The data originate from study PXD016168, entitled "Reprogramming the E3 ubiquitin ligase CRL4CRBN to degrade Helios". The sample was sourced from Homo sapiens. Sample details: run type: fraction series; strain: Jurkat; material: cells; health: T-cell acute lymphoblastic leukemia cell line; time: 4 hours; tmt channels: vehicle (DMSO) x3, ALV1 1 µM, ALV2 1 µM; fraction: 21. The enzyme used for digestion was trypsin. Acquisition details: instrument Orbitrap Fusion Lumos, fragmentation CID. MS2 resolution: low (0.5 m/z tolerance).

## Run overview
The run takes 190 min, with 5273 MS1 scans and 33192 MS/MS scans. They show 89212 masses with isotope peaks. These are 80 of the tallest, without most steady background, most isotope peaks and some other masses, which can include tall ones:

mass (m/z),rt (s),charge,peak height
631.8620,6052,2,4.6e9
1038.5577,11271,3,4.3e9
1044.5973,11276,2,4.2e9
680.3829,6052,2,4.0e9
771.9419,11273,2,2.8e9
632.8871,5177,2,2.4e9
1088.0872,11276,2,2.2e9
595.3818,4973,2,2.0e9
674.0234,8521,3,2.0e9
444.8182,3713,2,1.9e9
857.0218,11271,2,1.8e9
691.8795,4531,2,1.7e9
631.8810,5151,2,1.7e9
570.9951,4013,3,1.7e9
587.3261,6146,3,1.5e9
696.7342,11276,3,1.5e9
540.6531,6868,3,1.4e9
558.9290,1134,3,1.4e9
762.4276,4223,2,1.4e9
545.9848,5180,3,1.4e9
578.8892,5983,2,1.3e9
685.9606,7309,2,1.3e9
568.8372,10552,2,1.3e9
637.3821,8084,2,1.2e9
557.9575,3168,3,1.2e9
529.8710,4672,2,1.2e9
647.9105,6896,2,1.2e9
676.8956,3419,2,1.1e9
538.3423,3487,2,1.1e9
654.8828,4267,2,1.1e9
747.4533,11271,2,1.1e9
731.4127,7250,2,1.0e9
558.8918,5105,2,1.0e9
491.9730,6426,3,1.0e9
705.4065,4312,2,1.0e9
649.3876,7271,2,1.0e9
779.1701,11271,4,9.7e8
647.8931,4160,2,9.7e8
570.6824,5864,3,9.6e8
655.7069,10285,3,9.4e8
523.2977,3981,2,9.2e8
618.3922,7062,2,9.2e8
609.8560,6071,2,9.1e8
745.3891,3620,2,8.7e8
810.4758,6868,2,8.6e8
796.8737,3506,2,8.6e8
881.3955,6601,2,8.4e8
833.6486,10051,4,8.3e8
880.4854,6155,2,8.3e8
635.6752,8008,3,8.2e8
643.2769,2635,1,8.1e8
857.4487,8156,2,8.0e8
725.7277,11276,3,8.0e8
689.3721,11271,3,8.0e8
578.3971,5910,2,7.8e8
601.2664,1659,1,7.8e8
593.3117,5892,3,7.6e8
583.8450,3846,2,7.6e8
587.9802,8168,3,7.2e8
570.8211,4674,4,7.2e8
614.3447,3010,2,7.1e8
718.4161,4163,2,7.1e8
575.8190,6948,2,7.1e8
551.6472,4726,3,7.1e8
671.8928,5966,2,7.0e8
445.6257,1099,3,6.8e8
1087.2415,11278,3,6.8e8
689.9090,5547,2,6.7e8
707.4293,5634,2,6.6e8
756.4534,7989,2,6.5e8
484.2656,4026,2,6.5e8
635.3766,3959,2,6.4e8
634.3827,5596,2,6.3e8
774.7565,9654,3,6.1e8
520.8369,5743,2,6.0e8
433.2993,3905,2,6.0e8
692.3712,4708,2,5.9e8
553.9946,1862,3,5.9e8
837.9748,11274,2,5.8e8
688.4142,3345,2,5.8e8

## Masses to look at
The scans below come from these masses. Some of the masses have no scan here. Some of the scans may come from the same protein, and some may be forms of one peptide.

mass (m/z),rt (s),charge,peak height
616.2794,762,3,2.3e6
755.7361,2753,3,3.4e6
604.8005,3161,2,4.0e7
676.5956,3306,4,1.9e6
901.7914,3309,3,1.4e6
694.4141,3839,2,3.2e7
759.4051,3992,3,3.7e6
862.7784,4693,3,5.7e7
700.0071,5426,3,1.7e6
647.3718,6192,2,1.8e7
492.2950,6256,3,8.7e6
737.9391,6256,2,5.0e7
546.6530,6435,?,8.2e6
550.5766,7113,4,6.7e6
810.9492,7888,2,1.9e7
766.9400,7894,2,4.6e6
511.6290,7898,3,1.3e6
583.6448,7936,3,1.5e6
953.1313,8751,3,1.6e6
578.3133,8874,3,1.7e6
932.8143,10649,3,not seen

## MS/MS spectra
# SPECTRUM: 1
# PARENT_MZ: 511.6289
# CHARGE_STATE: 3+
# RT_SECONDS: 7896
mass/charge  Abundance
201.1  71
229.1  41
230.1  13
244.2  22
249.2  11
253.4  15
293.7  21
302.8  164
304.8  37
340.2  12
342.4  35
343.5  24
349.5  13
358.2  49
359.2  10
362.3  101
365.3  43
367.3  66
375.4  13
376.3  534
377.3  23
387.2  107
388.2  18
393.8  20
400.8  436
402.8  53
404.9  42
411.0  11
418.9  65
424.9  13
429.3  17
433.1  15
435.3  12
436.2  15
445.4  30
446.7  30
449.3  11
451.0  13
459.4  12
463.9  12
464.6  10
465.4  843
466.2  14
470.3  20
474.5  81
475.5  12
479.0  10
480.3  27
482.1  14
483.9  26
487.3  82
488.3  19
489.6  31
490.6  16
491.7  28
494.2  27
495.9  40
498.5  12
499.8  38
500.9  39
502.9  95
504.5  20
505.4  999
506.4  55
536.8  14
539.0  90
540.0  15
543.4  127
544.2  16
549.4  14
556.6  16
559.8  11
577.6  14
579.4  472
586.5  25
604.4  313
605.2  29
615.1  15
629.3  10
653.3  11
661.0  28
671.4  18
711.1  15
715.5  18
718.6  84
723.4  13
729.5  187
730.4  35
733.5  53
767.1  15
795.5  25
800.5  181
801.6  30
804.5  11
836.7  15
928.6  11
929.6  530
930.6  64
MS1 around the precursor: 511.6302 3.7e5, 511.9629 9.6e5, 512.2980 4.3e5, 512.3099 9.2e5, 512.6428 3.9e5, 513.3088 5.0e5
Candidate: (tmt)-EAIWAEVEK(tmt)
Reliability: 99%
Peak identities: 376.3: y1 | 505.4: y2 | 604.4: y3 | 302.8: y3++ | 733.5: y4 | 367.3: y4++ | 402.8: y5++ | 495.9: y6++ | 543.4: b3 | 729.5: b4 | 365.3: b4++ | 800.5: b5 | 400.8: b5++ | 929.6: b6 | 465.4: b6++ | 579.4: b8++ | 586.5: y3-H2O | 377.3: y1 iso1 | 506.4: y2 iso1 | 544.2: b3 iso1 | 730.4: b4 iso1 | 801.6: b5 iso1 | 930.6: b6 iso1

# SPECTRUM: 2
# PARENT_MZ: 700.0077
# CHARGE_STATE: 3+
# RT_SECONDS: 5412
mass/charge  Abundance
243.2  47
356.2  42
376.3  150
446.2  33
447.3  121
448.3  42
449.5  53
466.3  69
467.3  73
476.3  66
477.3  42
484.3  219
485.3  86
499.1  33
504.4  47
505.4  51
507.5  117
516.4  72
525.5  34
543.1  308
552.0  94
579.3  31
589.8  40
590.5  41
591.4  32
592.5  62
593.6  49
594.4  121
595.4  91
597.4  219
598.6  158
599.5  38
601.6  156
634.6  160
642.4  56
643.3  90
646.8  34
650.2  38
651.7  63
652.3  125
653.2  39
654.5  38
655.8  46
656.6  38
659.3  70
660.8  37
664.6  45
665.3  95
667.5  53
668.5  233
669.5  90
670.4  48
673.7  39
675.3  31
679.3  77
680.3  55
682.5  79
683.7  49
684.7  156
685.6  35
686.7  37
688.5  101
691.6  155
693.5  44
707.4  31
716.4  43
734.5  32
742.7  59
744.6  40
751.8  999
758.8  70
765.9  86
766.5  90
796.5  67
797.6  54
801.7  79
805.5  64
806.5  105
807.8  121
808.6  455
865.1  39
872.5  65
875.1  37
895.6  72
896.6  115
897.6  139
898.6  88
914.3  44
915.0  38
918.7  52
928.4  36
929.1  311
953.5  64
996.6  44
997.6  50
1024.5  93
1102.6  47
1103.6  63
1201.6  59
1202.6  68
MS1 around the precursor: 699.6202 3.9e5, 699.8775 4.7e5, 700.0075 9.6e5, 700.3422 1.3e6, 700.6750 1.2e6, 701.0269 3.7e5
Candidate: TPSC(cam)PVC(cam)QTAVTQAIQIHS
Reliability: 99%
Peak identities: 243.2: y2 | 356.2: y3 | 484.3: y4 | 597.4: y5 | 668.5: y6 | 796.5: y7 | 897.6: y8 | 996.6: y9 | 446.2: b4 | 642.4: b6 | 1102.6: b10 | 552.0: b10++ | 1201.6: b11 | 601.6: b11++ | 751.8: b14++ | 807.8: b15++ | 466.3: y4-H2O | 467.3: y4-NH3 | 507.5: b9-H2O++ | 543.1: b10-H2O++ | 485.3: y4 iso1 | 669.5: y6 iso1 | 898.6: y8 iso1

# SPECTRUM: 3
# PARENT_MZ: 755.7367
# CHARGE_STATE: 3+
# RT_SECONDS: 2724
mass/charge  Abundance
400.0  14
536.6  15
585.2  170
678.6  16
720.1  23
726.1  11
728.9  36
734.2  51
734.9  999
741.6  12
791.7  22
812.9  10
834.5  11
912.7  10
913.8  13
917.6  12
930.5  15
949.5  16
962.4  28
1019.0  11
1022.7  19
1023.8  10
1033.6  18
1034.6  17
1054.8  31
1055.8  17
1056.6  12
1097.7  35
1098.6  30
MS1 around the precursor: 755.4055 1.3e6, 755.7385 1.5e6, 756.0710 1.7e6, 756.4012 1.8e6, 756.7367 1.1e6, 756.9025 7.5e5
Candidate: unknown

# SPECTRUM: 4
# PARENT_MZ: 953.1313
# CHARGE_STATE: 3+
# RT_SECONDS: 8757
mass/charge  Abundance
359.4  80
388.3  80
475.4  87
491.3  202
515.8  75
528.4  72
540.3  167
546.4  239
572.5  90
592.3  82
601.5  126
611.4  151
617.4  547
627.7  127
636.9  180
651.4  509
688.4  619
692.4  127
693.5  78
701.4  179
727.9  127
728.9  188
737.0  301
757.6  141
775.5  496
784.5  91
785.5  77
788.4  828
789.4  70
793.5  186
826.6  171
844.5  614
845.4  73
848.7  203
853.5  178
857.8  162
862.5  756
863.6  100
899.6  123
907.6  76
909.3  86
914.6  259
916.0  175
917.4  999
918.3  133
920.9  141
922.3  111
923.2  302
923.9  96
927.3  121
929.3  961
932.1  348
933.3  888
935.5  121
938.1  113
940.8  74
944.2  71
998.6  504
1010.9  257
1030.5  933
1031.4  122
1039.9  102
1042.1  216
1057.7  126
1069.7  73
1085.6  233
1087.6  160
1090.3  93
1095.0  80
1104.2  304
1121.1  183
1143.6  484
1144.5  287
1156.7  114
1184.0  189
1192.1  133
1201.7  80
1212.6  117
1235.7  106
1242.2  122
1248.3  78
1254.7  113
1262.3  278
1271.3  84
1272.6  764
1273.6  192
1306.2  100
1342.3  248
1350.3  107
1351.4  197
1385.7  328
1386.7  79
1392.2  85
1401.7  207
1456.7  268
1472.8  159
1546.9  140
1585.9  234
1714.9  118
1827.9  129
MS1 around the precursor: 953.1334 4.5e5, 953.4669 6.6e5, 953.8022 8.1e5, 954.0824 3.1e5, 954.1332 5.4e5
Candidate: (tmt)-SASAAASSPAGGGAEALELLEHC(cam)GVC(cam)R
Reliability: 99%
Peak identities: 491.3: y4 | 651.4: y5 | 788.4: y6 | 917.4: y7 | 1030.5: y8 | 1143.6: y9 | 1272.6: y10 | 1385.7: y11 | 1456.7: y12 | 728.9: y12++ | 998.6: y19++ | 1042.1: y20++ | 1085.6: y21++ | 1121.1: y22++ | 1156.7: y23++ | 1192.1: y24++ | 1235.7: y25++ | 1271.3: y26++ | 388.3: b2 | 475.4: b3 | 546.4: b4 | 617.4: b5 | 688.4: b6 | 775.5: b7 | 862.5: b8 | 1087.6: b11 | 1201.7: b13 | 601.5: b13++ | 1401.7: b15 | 701.4: b15++ | 1472.8: b16 | 737.0: b16++ | 1714.9: b18 | 1104.2: b22++ | 1212.6: b24++ | 1342.3: b26++ | 528.4: b4-H2O | 844.5: b8-H2O | 1069.7: b11-H2O | 592.3: b13-H2O++ | 692.4: b15-H2O++ | 727.9: b16-H2O++ | 636.9: b14++ or y10++ | 784.5: b17-H2O++ or y13-H2O++ | 793.5: y13++ or b17++ | 857.8: y15++ or b18++ | 914.6: y17++ or b19++ | 1254.7: y10-H2O or b14-H2O | 1262.3: b25++ or y26-H2O++ | 1585.9: b17 or y13 | 1827.9: y17 or b19 | 789.4: y6 iso1 | 845.4: b8-H2O iso1 | 863.6: b8 iso1 | 918.3: y7 iso1 | 1031.4: y8 iso1 | 1144.5: y9 iso1 | 1273.6: y10 iso1 | 1386.7: y11 iso1

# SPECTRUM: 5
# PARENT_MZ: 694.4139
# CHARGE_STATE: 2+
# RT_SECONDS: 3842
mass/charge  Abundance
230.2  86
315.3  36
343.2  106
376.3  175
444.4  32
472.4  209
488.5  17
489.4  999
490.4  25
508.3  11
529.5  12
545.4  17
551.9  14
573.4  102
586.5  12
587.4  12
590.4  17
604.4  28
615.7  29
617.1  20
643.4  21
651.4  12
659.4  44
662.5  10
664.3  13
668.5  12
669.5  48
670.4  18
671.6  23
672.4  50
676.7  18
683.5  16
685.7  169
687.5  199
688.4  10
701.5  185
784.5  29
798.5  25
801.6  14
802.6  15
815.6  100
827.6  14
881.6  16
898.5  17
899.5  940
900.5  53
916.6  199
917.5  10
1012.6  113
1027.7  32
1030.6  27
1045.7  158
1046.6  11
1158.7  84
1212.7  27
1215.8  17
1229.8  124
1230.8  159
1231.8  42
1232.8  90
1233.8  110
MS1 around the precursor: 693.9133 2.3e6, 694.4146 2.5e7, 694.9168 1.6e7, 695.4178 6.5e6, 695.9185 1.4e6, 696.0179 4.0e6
Candidate: (tmt)-LETNPDIK(tmt)
Reliability: 99%
Peak identities: 376.3: y1 | 489.4: y2 | 604.4: y3 | 701.5: y4 | 815.6: y5 | 916.6: y6 | 1045.7: y7 | 343.2: b1 | 472.4: b2 | 573.4: b3 | 687.5: b4 | 784.5: b5 | 899.5: b6 | 1012.6: b7 | 798.5: y5-NH3 | 1027.7: y7-H2O | 669.5: b4-H2O | 315.3: a1 | 444.4: a2 | 659.4: a4 | 685.7: parent-H2O++ | 490.4: y2 iso1 | 688.4: b4 iso1 | 900.5: b6 iso1 | 917.5: y6 iso1 | 1046.6: y7 iso1

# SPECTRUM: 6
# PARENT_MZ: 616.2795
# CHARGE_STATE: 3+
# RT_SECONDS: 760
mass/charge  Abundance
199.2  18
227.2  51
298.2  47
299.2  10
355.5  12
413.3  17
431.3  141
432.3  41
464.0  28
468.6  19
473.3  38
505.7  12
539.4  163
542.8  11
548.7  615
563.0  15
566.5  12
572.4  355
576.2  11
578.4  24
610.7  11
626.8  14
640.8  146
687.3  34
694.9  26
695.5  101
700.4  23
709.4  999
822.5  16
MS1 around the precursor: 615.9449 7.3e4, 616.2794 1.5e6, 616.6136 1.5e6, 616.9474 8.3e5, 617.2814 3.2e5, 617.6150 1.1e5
Candidate: unassigned

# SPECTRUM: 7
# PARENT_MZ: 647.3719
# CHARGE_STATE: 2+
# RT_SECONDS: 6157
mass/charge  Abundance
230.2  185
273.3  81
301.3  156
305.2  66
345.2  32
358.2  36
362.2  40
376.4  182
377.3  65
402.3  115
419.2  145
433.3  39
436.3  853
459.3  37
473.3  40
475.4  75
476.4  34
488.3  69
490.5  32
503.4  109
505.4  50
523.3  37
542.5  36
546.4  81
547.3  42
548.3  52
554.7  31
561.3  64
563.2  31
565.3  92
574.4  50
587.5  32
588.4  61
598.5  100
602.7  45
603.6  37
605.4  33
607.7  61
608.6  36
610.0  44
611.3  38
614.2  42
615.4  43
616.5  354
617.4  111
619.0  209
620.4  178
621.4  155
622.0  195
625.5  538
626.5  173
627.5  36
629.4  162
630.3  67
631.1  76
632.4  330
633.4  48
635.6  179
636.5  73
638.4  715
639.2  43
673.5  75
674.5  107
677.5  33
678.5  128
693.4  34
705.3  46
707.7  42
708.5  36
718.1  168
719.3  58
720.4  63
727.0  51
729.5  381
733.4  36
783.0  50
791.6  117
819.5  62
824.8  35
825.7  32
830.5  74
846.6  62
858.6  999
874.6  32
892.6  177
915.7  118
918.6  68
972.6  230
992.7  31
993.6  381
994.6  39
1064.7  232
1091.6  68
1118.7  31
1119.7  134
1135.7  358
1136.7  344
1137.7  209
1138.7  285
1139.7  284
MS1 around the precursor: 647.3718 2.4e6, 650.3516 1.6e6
Candidate: (tmt)-ATTLLEGGFR
Reliability: 99%
Peak identities: 436.3: y4 | 565.3: y5 | 678.5: y6 | 791.6: y7 | 892.6: y8 | 993.6: y9 | 301.3: b1 | 402.3: b2 | 503.4: b3 | 616.5: b4 | 729.5: b5 | 858.6: b6 | 915.7: b7 | 972.6: b8 | 1119.7: b9 | 362.2: y3-NH3 | 419.2: y4-NH3 | 548.3: y5-NH3 | 874.6: y8-H2O | 598.5: b4-H2O | 273.3: a1 | 475.4: a3 | 588.4: a4 | 830.5: a6 | 1091.6: a9 | 638.4: parent-H2O++ | 617.4: b4 iso1 | 994.6: y9 iso1

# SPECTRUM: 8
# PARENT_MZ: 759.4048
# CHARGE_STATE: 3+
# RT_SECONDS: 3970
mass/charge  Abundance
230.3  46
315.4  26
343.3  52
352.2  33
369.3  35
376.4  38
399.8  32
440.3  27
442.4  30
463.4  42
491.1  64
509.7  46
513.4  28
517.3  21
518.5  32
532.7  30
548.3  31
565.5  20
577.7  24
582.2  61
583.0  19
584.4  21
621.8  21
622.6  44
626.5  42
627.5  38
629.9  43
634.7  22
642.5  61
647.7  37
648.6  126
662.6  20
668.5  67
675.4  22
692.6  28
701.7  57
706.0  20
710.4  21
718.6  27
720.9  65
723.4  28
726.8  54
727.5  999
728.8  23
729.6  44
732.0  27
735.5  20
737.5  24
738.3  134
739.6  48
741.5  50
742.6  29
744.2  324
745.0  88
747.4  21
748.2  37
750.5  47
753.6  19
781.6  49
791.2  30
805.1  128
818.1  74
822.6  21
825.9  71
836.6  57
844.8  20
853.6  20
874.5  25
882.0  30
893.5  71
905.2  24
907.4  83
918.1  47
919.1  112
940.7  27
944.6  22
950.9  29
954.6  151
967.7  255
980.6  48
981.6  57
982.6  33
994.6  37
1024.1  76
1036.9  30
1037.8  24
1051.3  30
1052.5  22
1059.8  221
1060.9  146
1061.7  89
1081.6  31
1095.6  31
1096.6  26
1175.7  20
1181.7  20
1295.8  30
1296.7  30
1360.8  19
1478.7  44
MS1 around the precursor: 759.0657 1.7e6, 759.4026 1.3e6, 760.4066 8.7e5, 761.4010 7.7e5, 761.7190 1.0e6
Candidate: unidentified

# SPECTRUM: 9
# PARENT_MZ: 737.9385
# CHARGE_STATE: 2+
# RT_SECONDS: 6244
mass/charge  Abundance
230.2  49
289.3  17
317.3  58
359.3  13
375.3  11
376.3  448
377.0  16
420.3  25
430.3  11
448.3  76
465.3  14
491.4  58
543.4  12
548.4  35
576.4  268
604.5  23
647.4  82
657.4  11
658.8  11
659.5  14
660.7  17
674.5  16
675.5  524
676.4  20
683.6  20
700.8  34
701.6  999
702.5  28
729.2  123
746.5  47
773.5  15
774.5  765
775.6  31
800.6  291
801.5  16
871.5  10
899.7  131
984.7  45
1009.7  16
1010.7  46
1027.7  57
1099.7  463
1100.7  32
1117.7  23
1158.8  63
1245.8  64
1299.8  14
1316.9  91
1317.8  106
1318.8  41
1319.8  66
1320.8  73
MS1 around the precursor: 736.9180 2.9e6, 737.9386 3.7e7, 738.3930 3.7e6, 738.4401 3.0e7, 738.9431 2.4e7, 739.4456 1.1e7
Candidate: (tmt)-SMQVVPLDK(tmt)
Reliability: 99%
Peak identities: 376.3: y1 | 491.4: y2 | 604.5: y3 | 701.6: y4 | 800.6: y5 | 899.7: y6 | 1027.7: y7 | 1158.8: y8 | 317.3: b1 | 448.3: b2 | 576.4: b3 | 675.5: b4 | 774.5: b5 | 871.5: b6 | 984.7: b7 | 1099.7: b8 | 1009.7: y7-H2O | 1010.7: y7-NH3 | 430.3: b2-H2O | 657.4: b4-H2O | 289.3: a1 | 420.3: a2 | 548.4: a3 | 647.4: a4 | 746.5: a5 | 729.2: parent-H2O++ | 676.4: b4 iso1 | 702.5: y4 iso1 | 775.6: b5 iso1 | 801.5: y5 iso1 | 1100.7: b8 iso1

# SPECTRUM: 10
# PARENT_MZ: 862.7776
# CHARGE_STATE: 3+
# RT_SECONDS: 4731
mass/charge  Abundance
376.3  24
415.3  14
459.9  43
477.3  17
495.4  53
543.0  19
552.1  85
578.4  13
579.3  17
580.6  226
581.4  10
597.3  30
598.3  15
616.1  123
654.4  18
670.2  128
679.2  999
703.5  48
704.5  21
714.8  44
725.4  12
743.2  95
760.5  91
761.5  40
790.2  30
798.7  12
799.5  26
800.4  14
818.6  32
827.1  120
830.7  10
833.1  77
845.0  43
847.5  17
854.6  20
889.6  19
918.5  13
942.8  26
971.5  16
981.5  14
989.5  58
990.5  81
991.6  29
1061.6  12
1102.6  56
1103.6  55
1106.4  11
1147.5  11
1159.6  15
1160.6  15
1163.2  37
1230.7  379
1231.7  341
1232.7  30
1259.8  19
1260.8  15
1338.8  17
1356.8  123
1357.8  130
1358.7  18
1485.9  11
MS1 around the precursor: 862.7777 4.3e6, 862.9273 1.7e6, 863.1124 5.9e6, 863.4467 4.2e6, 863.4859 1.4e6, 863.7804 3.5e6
Candidate: (tmt)-EEETEAAIGAPPTATEGPETK(tmt)
Reliability: 99%
Peak identities: 376.3: y1 | 703.5: y4 | 760.5: y5 | 990.5: y7 | 1259.8: y10 | 1356.8: y11 | 679.2: y11++ | 743.2: y13++ | 799.5: y14++ | 459.9: b6++ | 989.5: b7 | 1102.6: b8 | 552.1: b8++ | 580.6: b9++ | 1230.7: b10 | 616.1: b10++ | 670.2: y11-H2O++ | 704.5: y4 iso1 | 761.5: y5 iso1 | 991.6: y7 iso1 | 1231.7: b10 iso1 | 1260.8: y10 iso1 | 1357.8: y11 iso1

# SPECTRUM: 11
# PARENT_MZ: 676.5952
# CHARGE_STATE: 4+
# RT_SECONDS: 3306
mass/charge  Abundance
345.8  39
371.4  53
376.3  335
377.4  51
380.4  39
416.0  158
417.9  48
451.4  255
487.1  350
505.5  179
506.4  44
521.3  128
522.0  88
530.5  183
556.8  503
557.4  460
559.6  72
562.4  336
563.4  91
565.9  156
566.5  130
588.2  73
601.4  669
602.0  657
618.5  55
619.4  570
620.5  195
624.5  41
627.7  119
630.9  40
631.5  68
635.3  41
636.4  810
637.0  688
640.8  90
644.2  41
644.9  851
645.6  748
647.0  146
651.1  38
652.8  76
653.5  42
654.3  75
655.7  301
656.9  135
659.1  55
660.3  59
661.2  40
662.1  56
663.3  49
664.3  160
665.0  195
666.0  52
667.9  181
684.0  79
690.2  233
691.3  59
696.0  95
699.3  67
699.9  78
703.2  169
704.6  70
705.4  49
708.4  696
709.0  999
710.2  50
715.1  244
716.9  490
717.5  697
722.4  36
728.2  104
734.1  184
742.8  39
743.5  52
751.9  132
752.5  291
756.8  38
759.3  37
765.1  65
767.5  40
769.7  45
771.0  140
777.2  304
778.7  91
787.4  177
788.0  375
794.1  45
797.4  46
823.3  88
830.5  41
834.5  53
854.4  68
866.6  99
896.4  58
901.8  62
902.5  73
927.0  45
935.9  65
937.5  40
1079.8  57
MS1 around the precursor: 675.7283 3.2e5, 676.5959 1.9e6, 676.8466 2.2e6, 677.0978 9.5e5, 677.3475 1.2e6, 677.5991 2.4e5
Candidate: (tmt)-SAAAASAAAASAASGSPGPGEGSAGGEK(tmt)
Reliability: 99%
Peak identities: 376.3: y1 | 505.5: y2 | 562.4: y3 | 619.4: y4 | 834.5: y7 | 708.4: y14++ | 751.9: y15++ | 787.4: y16++ | 823.3: y17++ | 866.6: y18++ | 937.5: y20++ | 601.4: b5 | 830.5: b8 | 416.0: b8++ | 451.4: b9++ | 644.9: b14++ | 716.9: b16++ | 530.5: b4 or b11++ | 377.4: y1 iso1 | 506.4: y2 iso1 | 563.4: y3 iso1 | 620.5: y4 iso1

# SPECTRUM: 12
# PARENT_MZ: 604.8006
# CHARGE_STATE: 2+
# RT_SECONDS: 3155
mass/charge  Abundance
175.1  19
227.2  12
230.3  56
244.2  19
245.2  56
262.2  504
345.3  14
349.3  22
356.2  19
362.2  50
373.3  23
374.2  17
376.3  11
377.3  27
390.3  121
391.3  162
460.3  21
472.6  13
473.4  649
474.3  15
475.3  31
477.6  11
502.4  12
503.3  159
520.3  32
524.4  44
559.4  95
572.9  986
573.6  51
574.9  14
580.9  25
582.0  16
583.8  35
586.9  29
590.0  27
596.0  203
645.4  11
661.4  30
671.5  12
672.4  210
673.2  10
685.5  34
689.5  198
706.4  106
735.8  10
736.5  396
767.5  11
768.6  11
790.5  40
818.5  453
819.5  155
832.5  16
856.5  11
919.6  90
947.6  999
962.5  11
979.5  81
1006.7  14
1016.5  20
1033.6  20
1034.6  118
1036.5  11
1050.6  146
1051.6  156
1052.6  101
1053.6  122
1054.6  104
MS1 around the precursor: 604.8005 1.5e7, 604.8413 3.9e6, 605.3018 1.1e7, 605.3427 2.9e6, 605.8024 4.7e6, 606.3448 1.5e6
Candidate: (tmt)-C(cam)LWEESR
Reliability: 99%
Peak identities: 262.2: y2 | 391.3: y3 | 520.3: y4 | 706.4: y5 | 819.5: y6 | 390.3: b1 | 503.3: b2 | 689.5: b3 | 818.5: b4 | 947.6: b5 | 1034.6: b6 | 245.2: y2-NH3 | 373.3: y3-H2O | 672.4: b3-NH3 | 1016.5: b6-H2O | 362.2: a1 | 475.3: a2 | 661.4: a3 | 790.5: a4 | 919.6: a5 | 596.0: parent-H2O++ | 673.2: b3-NH3 iso1

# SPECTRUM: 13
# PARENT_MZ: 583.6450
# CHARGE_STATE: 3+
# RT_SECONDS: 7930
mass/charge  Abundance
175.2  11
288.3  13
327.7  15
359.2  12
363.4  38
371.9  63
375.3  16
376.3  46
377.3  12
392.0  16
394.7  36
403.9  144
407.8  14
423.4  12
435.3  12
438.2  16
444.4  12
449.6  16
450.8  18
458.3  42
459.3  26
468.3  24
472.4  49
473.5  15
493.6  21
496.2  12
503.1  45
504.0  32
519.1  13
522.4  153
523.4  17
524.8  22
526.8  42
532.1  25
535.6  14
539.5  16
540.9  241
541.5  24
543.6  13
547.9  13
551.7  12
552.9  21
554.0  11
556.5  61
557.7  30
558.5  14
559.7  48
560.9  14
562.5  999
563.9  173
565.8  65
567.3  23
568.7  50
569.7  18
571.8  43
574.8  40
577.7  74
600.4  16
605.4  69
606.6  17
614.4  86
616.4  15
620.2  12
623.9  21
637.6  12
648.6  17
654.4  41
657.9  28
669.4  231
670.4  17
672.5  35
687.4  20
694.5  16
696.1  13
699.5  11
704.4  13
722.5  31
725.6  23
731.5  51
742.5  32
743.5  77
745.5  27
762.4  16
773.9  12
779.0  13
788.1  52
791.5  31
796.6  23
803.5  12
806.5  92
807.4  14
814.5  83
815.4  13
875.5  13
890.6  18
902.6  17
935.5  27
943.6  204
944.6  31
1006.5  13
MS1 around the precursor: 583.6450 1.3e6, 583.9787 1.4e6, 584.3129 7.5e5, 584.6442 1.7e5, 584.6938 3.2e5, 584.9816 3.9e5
Candidate: (tmt)-EILSAAEHFSM(ox)IR
Reliability: 50%
Close rivals: (tmt)-EIISAAEHFSM(ox)IR [50%]
Peak identities, assuming the first: 522.4: y4 | 669.4: y5 | 806.5: y6 | 403.9: y6++ | 935.5: y7 | 468.3: y7++ | 472.4: b2 | 672.5: b4 | 743.5: b5 | 814.5: b6 | 943.6: b7 | 540.9: b8++ | 614.4: b9++ | 657.9: b10++ | 731.5: b11++ | 788.1: b12++ | 654.4: b4-H2O | 725.6: b5-H2O | 473.5: b2 iso1 | 523.4: y4 iso1 | 670.4: y5 iso1 | 807.4: y6 iso1 | 815.4: b6 iso1 | 944.6: b7 iso1

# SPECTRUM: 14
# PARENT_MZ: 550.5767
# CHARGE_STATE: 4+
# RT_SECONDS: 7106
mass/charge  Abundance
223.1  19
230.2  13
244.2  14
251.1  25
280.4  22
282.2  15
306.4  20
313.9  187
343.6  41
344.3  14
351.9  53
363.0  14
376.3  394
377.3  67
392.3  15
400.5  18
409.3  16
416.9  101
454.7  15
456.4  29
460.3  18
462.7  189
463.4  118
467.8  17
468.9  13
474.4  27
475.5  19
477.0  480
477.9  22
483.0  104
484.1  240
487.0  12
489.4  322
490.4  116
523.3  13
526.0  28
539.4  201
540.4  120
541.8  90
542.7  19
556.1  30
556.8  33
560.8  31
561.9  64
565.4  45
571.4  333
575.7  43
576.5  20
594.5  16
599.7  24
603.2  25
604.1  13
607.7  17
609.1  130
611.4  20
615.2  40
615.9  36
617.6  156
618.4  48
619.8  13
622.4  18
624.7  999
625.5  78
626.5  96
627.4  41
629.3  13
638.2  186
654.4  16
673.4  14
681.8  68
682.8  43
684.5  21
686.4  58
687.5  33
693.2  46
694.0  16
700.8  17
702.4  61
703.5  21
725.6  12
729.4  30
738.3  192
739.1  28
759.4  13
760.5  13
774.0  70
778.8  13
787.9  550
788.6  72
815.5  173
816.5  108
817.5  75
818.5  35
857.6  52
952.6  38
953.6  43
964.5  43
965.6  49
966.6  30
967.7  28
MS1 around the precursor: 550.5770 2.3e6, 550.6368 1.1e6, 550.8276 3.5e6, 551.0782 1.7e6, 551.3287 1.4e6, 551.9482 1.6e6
Candidate: (tmt)-LAQC(cam)LHPALPSGVHLK(tmt)
Reliability: 99%
Peak identities: 376.3: y1 | 489.4: y2 | 626.5: y3 | 313.9: y3++ | 484.1: y7++ | 624.7: y10++ | 416.9: y10+++ | 462.7: y11+++ | 702.4: b4 | 815.5: b5 | 952.6: b6 | 477.0: b6++ | 617.6: b9++ | 738.3: b12++ | 787.9: b13++ | 571.4: b14+++ | 377.3: y1 iso1 | 490.4: y2 iso1 | 627.4: y3 iso1 | 703.5: b4 iso1 | 816.5: b5 iso1

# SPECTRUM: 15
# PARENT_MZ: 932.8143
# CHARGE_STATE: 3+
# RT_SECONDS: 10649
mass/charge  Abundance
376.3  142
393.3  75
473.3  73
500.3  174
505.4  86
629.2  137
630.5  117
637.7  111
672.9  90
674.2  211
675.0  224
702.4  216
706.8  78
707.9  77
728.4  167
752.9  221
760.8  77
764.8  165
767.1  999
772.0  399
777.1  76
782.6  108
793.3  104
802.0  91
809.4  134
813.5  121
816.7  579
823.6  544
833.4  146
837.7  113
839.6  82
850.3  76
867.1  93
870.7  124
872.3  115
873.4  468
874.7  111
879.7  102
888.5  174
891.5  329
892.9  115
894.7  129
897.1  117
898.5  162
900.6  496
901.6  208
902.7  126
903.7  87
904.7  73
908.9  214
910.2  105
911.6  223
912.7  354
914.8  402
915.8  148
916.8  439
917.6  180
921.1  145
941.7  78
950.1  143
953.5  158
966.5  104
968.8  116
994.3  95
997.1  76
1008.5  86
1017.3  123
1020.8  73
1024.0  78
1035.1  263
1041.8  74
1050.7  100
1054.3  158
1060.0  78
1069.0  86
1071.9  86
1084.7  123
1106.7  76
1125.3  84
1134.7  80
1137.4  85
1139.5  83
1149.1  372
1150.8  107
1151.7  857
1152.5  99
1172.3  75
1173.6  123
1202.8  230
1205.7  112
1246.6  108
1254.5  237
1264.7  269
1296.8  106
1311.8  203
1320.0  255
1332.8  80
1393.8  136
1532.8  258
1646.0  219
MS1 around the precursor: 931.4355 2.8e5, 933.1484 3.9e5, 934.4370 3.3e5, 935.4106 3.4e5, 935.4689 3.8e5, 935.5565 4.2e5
Candidate: (tmt)-YPLRGELSEEELPYYVELPDR
Reliability: 99%
Peak identities: 500.3: y4 | 728.4: y6 | 891.5: y7 | 1151.7: y9 | 1264.7: y10 | 1393.8: y11 | 1202.8: y20++ | 393.3: b1 | 816.7: b5 | 702.4: b10++ | 1532.8: b11 | 767.1: b11++ | 1646.0: b12 | 823.6: b12++ | 872.3: b13++ | 1035.1: b15++ | 1084.7: b16++ | 1149.1: b17++ | 1205.7: b18++ | 1254.5: b19++ | 1311.8: b20++ | 1041.8: b7-NH3 | 1152.5: y9 iso1

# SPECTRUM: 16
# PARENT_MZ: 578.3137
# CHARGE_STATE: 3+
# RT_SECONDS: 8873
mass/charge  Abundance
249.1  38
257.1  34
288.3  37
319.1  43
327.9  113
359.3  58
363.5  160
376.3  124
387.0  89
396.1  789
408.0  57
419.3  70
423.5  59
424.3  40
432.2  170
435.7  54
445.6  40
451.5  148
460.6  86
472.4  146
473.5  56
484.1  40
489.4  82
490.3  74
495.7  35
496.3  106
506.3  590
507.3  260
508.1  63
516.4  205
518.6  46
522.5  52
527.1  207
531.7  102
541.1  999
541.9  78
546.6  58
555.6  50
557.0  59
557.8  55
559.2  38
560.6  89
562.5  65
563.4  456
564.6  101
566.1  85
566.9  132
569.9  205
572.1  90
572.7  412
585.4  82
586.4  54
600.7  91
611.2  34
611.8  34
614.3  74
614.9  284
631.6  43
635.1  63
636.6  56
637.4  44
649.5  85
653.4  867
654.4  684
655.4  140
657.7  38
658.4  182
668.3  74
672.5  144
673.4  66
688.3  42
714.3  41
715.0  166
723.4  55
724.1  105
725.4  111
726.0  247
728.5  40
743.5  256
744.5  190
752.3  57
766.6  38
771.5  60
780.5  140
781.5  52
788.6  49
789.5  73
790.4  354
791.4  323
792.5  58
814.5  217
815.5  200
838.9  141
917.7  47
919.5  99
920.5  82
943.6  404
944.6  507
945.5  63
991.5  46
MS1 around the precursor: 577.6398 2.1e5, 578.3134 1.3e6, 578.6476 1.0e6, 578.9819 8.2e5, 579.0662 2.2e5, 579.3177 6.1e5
Candidate: (tmt)-EILSAAEHFSMIR
Reliability: 50%
Close rivals: (tmt)-EIISAAEHFSMIR [50%]
Peak identities, assuming the first: 288.3: y2 | 419.3: y3 | 506.3: y4 | 653.4: y5 | 790.4: y6 | 396.1: y6++ | 919.5: y7 | 460.6: y7++ | 359.3: b1 | 585.4: b3 | 672.5: b4 | 743.5: b5 | 814.5: b6 | 943.6: b7 | 541.1: b8++ | 723.4: b11++ | 472.4: b2 or b7++ | 572.7: parent-H2O+++ | 507.3: y4 iso1 | 673.4: b4 iso1

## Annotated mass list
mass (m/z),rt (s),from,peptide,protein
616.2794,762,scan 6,no label,-
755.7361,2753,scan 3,no label,-
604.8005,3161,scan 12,(tmt)-C(cam)LWEESR,STAT3
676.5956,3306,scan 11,(tmt)-SAAAASAAAASAASGSPGPGEGSAGGEK(tmt),TRIM28
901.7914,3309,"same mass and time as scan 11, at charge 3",(tmt)-SAAAASAAAASAASGSPGPGEGSAGGEK(tmt),TRIM28
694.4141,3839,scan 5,(tmt)-LETNPDIK(tmt),GNL3
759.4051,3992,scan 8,no label,-
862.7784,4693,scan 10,(tmt)-EEETEAAIGAPPTATEGPETK(tmt),TRIM28
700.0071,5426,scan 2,TPSC(cam)PVC(cam)QTAVTQAIQIHS,MEX3C
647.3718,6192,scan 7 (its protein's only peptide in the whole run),(tmt)-ATTLLEGGFR,RNF220 (rests on one peptide)
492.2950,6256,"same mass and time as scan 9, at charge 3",(tmt)-SMQVVPLDK(tmt),GNL3
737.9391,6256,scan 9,(tmt)-SMQVVPLDK(tmt),GNL3
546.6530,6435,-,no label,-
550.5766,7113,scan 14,(tmt)-LAQC(cam)LHPALPSGVHLK(tmt),DOP1B
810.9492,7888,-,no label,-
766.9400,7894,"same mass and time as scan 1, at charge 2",(tmt)-EAIWAEVEK(tmt),DOP1B
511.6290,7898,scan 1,(tmt)-EAIWAEVEK(tmt),DOP1B
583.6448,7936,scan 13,(tmt)-EILSAAEHFSM(ox)IR (I or L uncertain),MEX3C (or a close relative)
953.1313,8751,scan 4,(tmt)-SASAAASSPAGGGAEALELLEHC(cam)GVC(cam)R,TRIM28
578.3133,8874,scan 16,(tmt)-EILSAAEHFSMIR (I or L uncertain),MEX3C (or a close relative)
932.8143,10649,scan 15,(tmt)-YPLRGELSEEELPYYVELPDR,DOP1B

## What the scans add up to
- Scans 1, 14 and 15: 3 peptides of Protein DOP1B (DOP1B, Q9Y3R5). These scans cover residues 67-82, 1065-1073 and 1078-1098 of its 2298 residues.
- Scans 2, 13 and 16: 2 peptides of RNA-binding E3 ubiquitin-protein ligase MEX3C (MEX3C, Q5U5Q3). These scans cover residues 292-304 and 641-659 of its 659 residues. 1 of the peptides could also come from a close relative.
- Scans 4, 10 and 11: 3 peptides of Transcription intermediary factor 1-beta (TRIM28, Q13263). These scans cover residues 4-31, 43-69 and 555-575 of its 835 residues.
- Scans 5 and 9: 2 peptides of Guanine nucleotide-binding protein-like 3 (GNL3, Q9BVP2). These scans cover residues 92-99 and 291-299 of its 549 residues.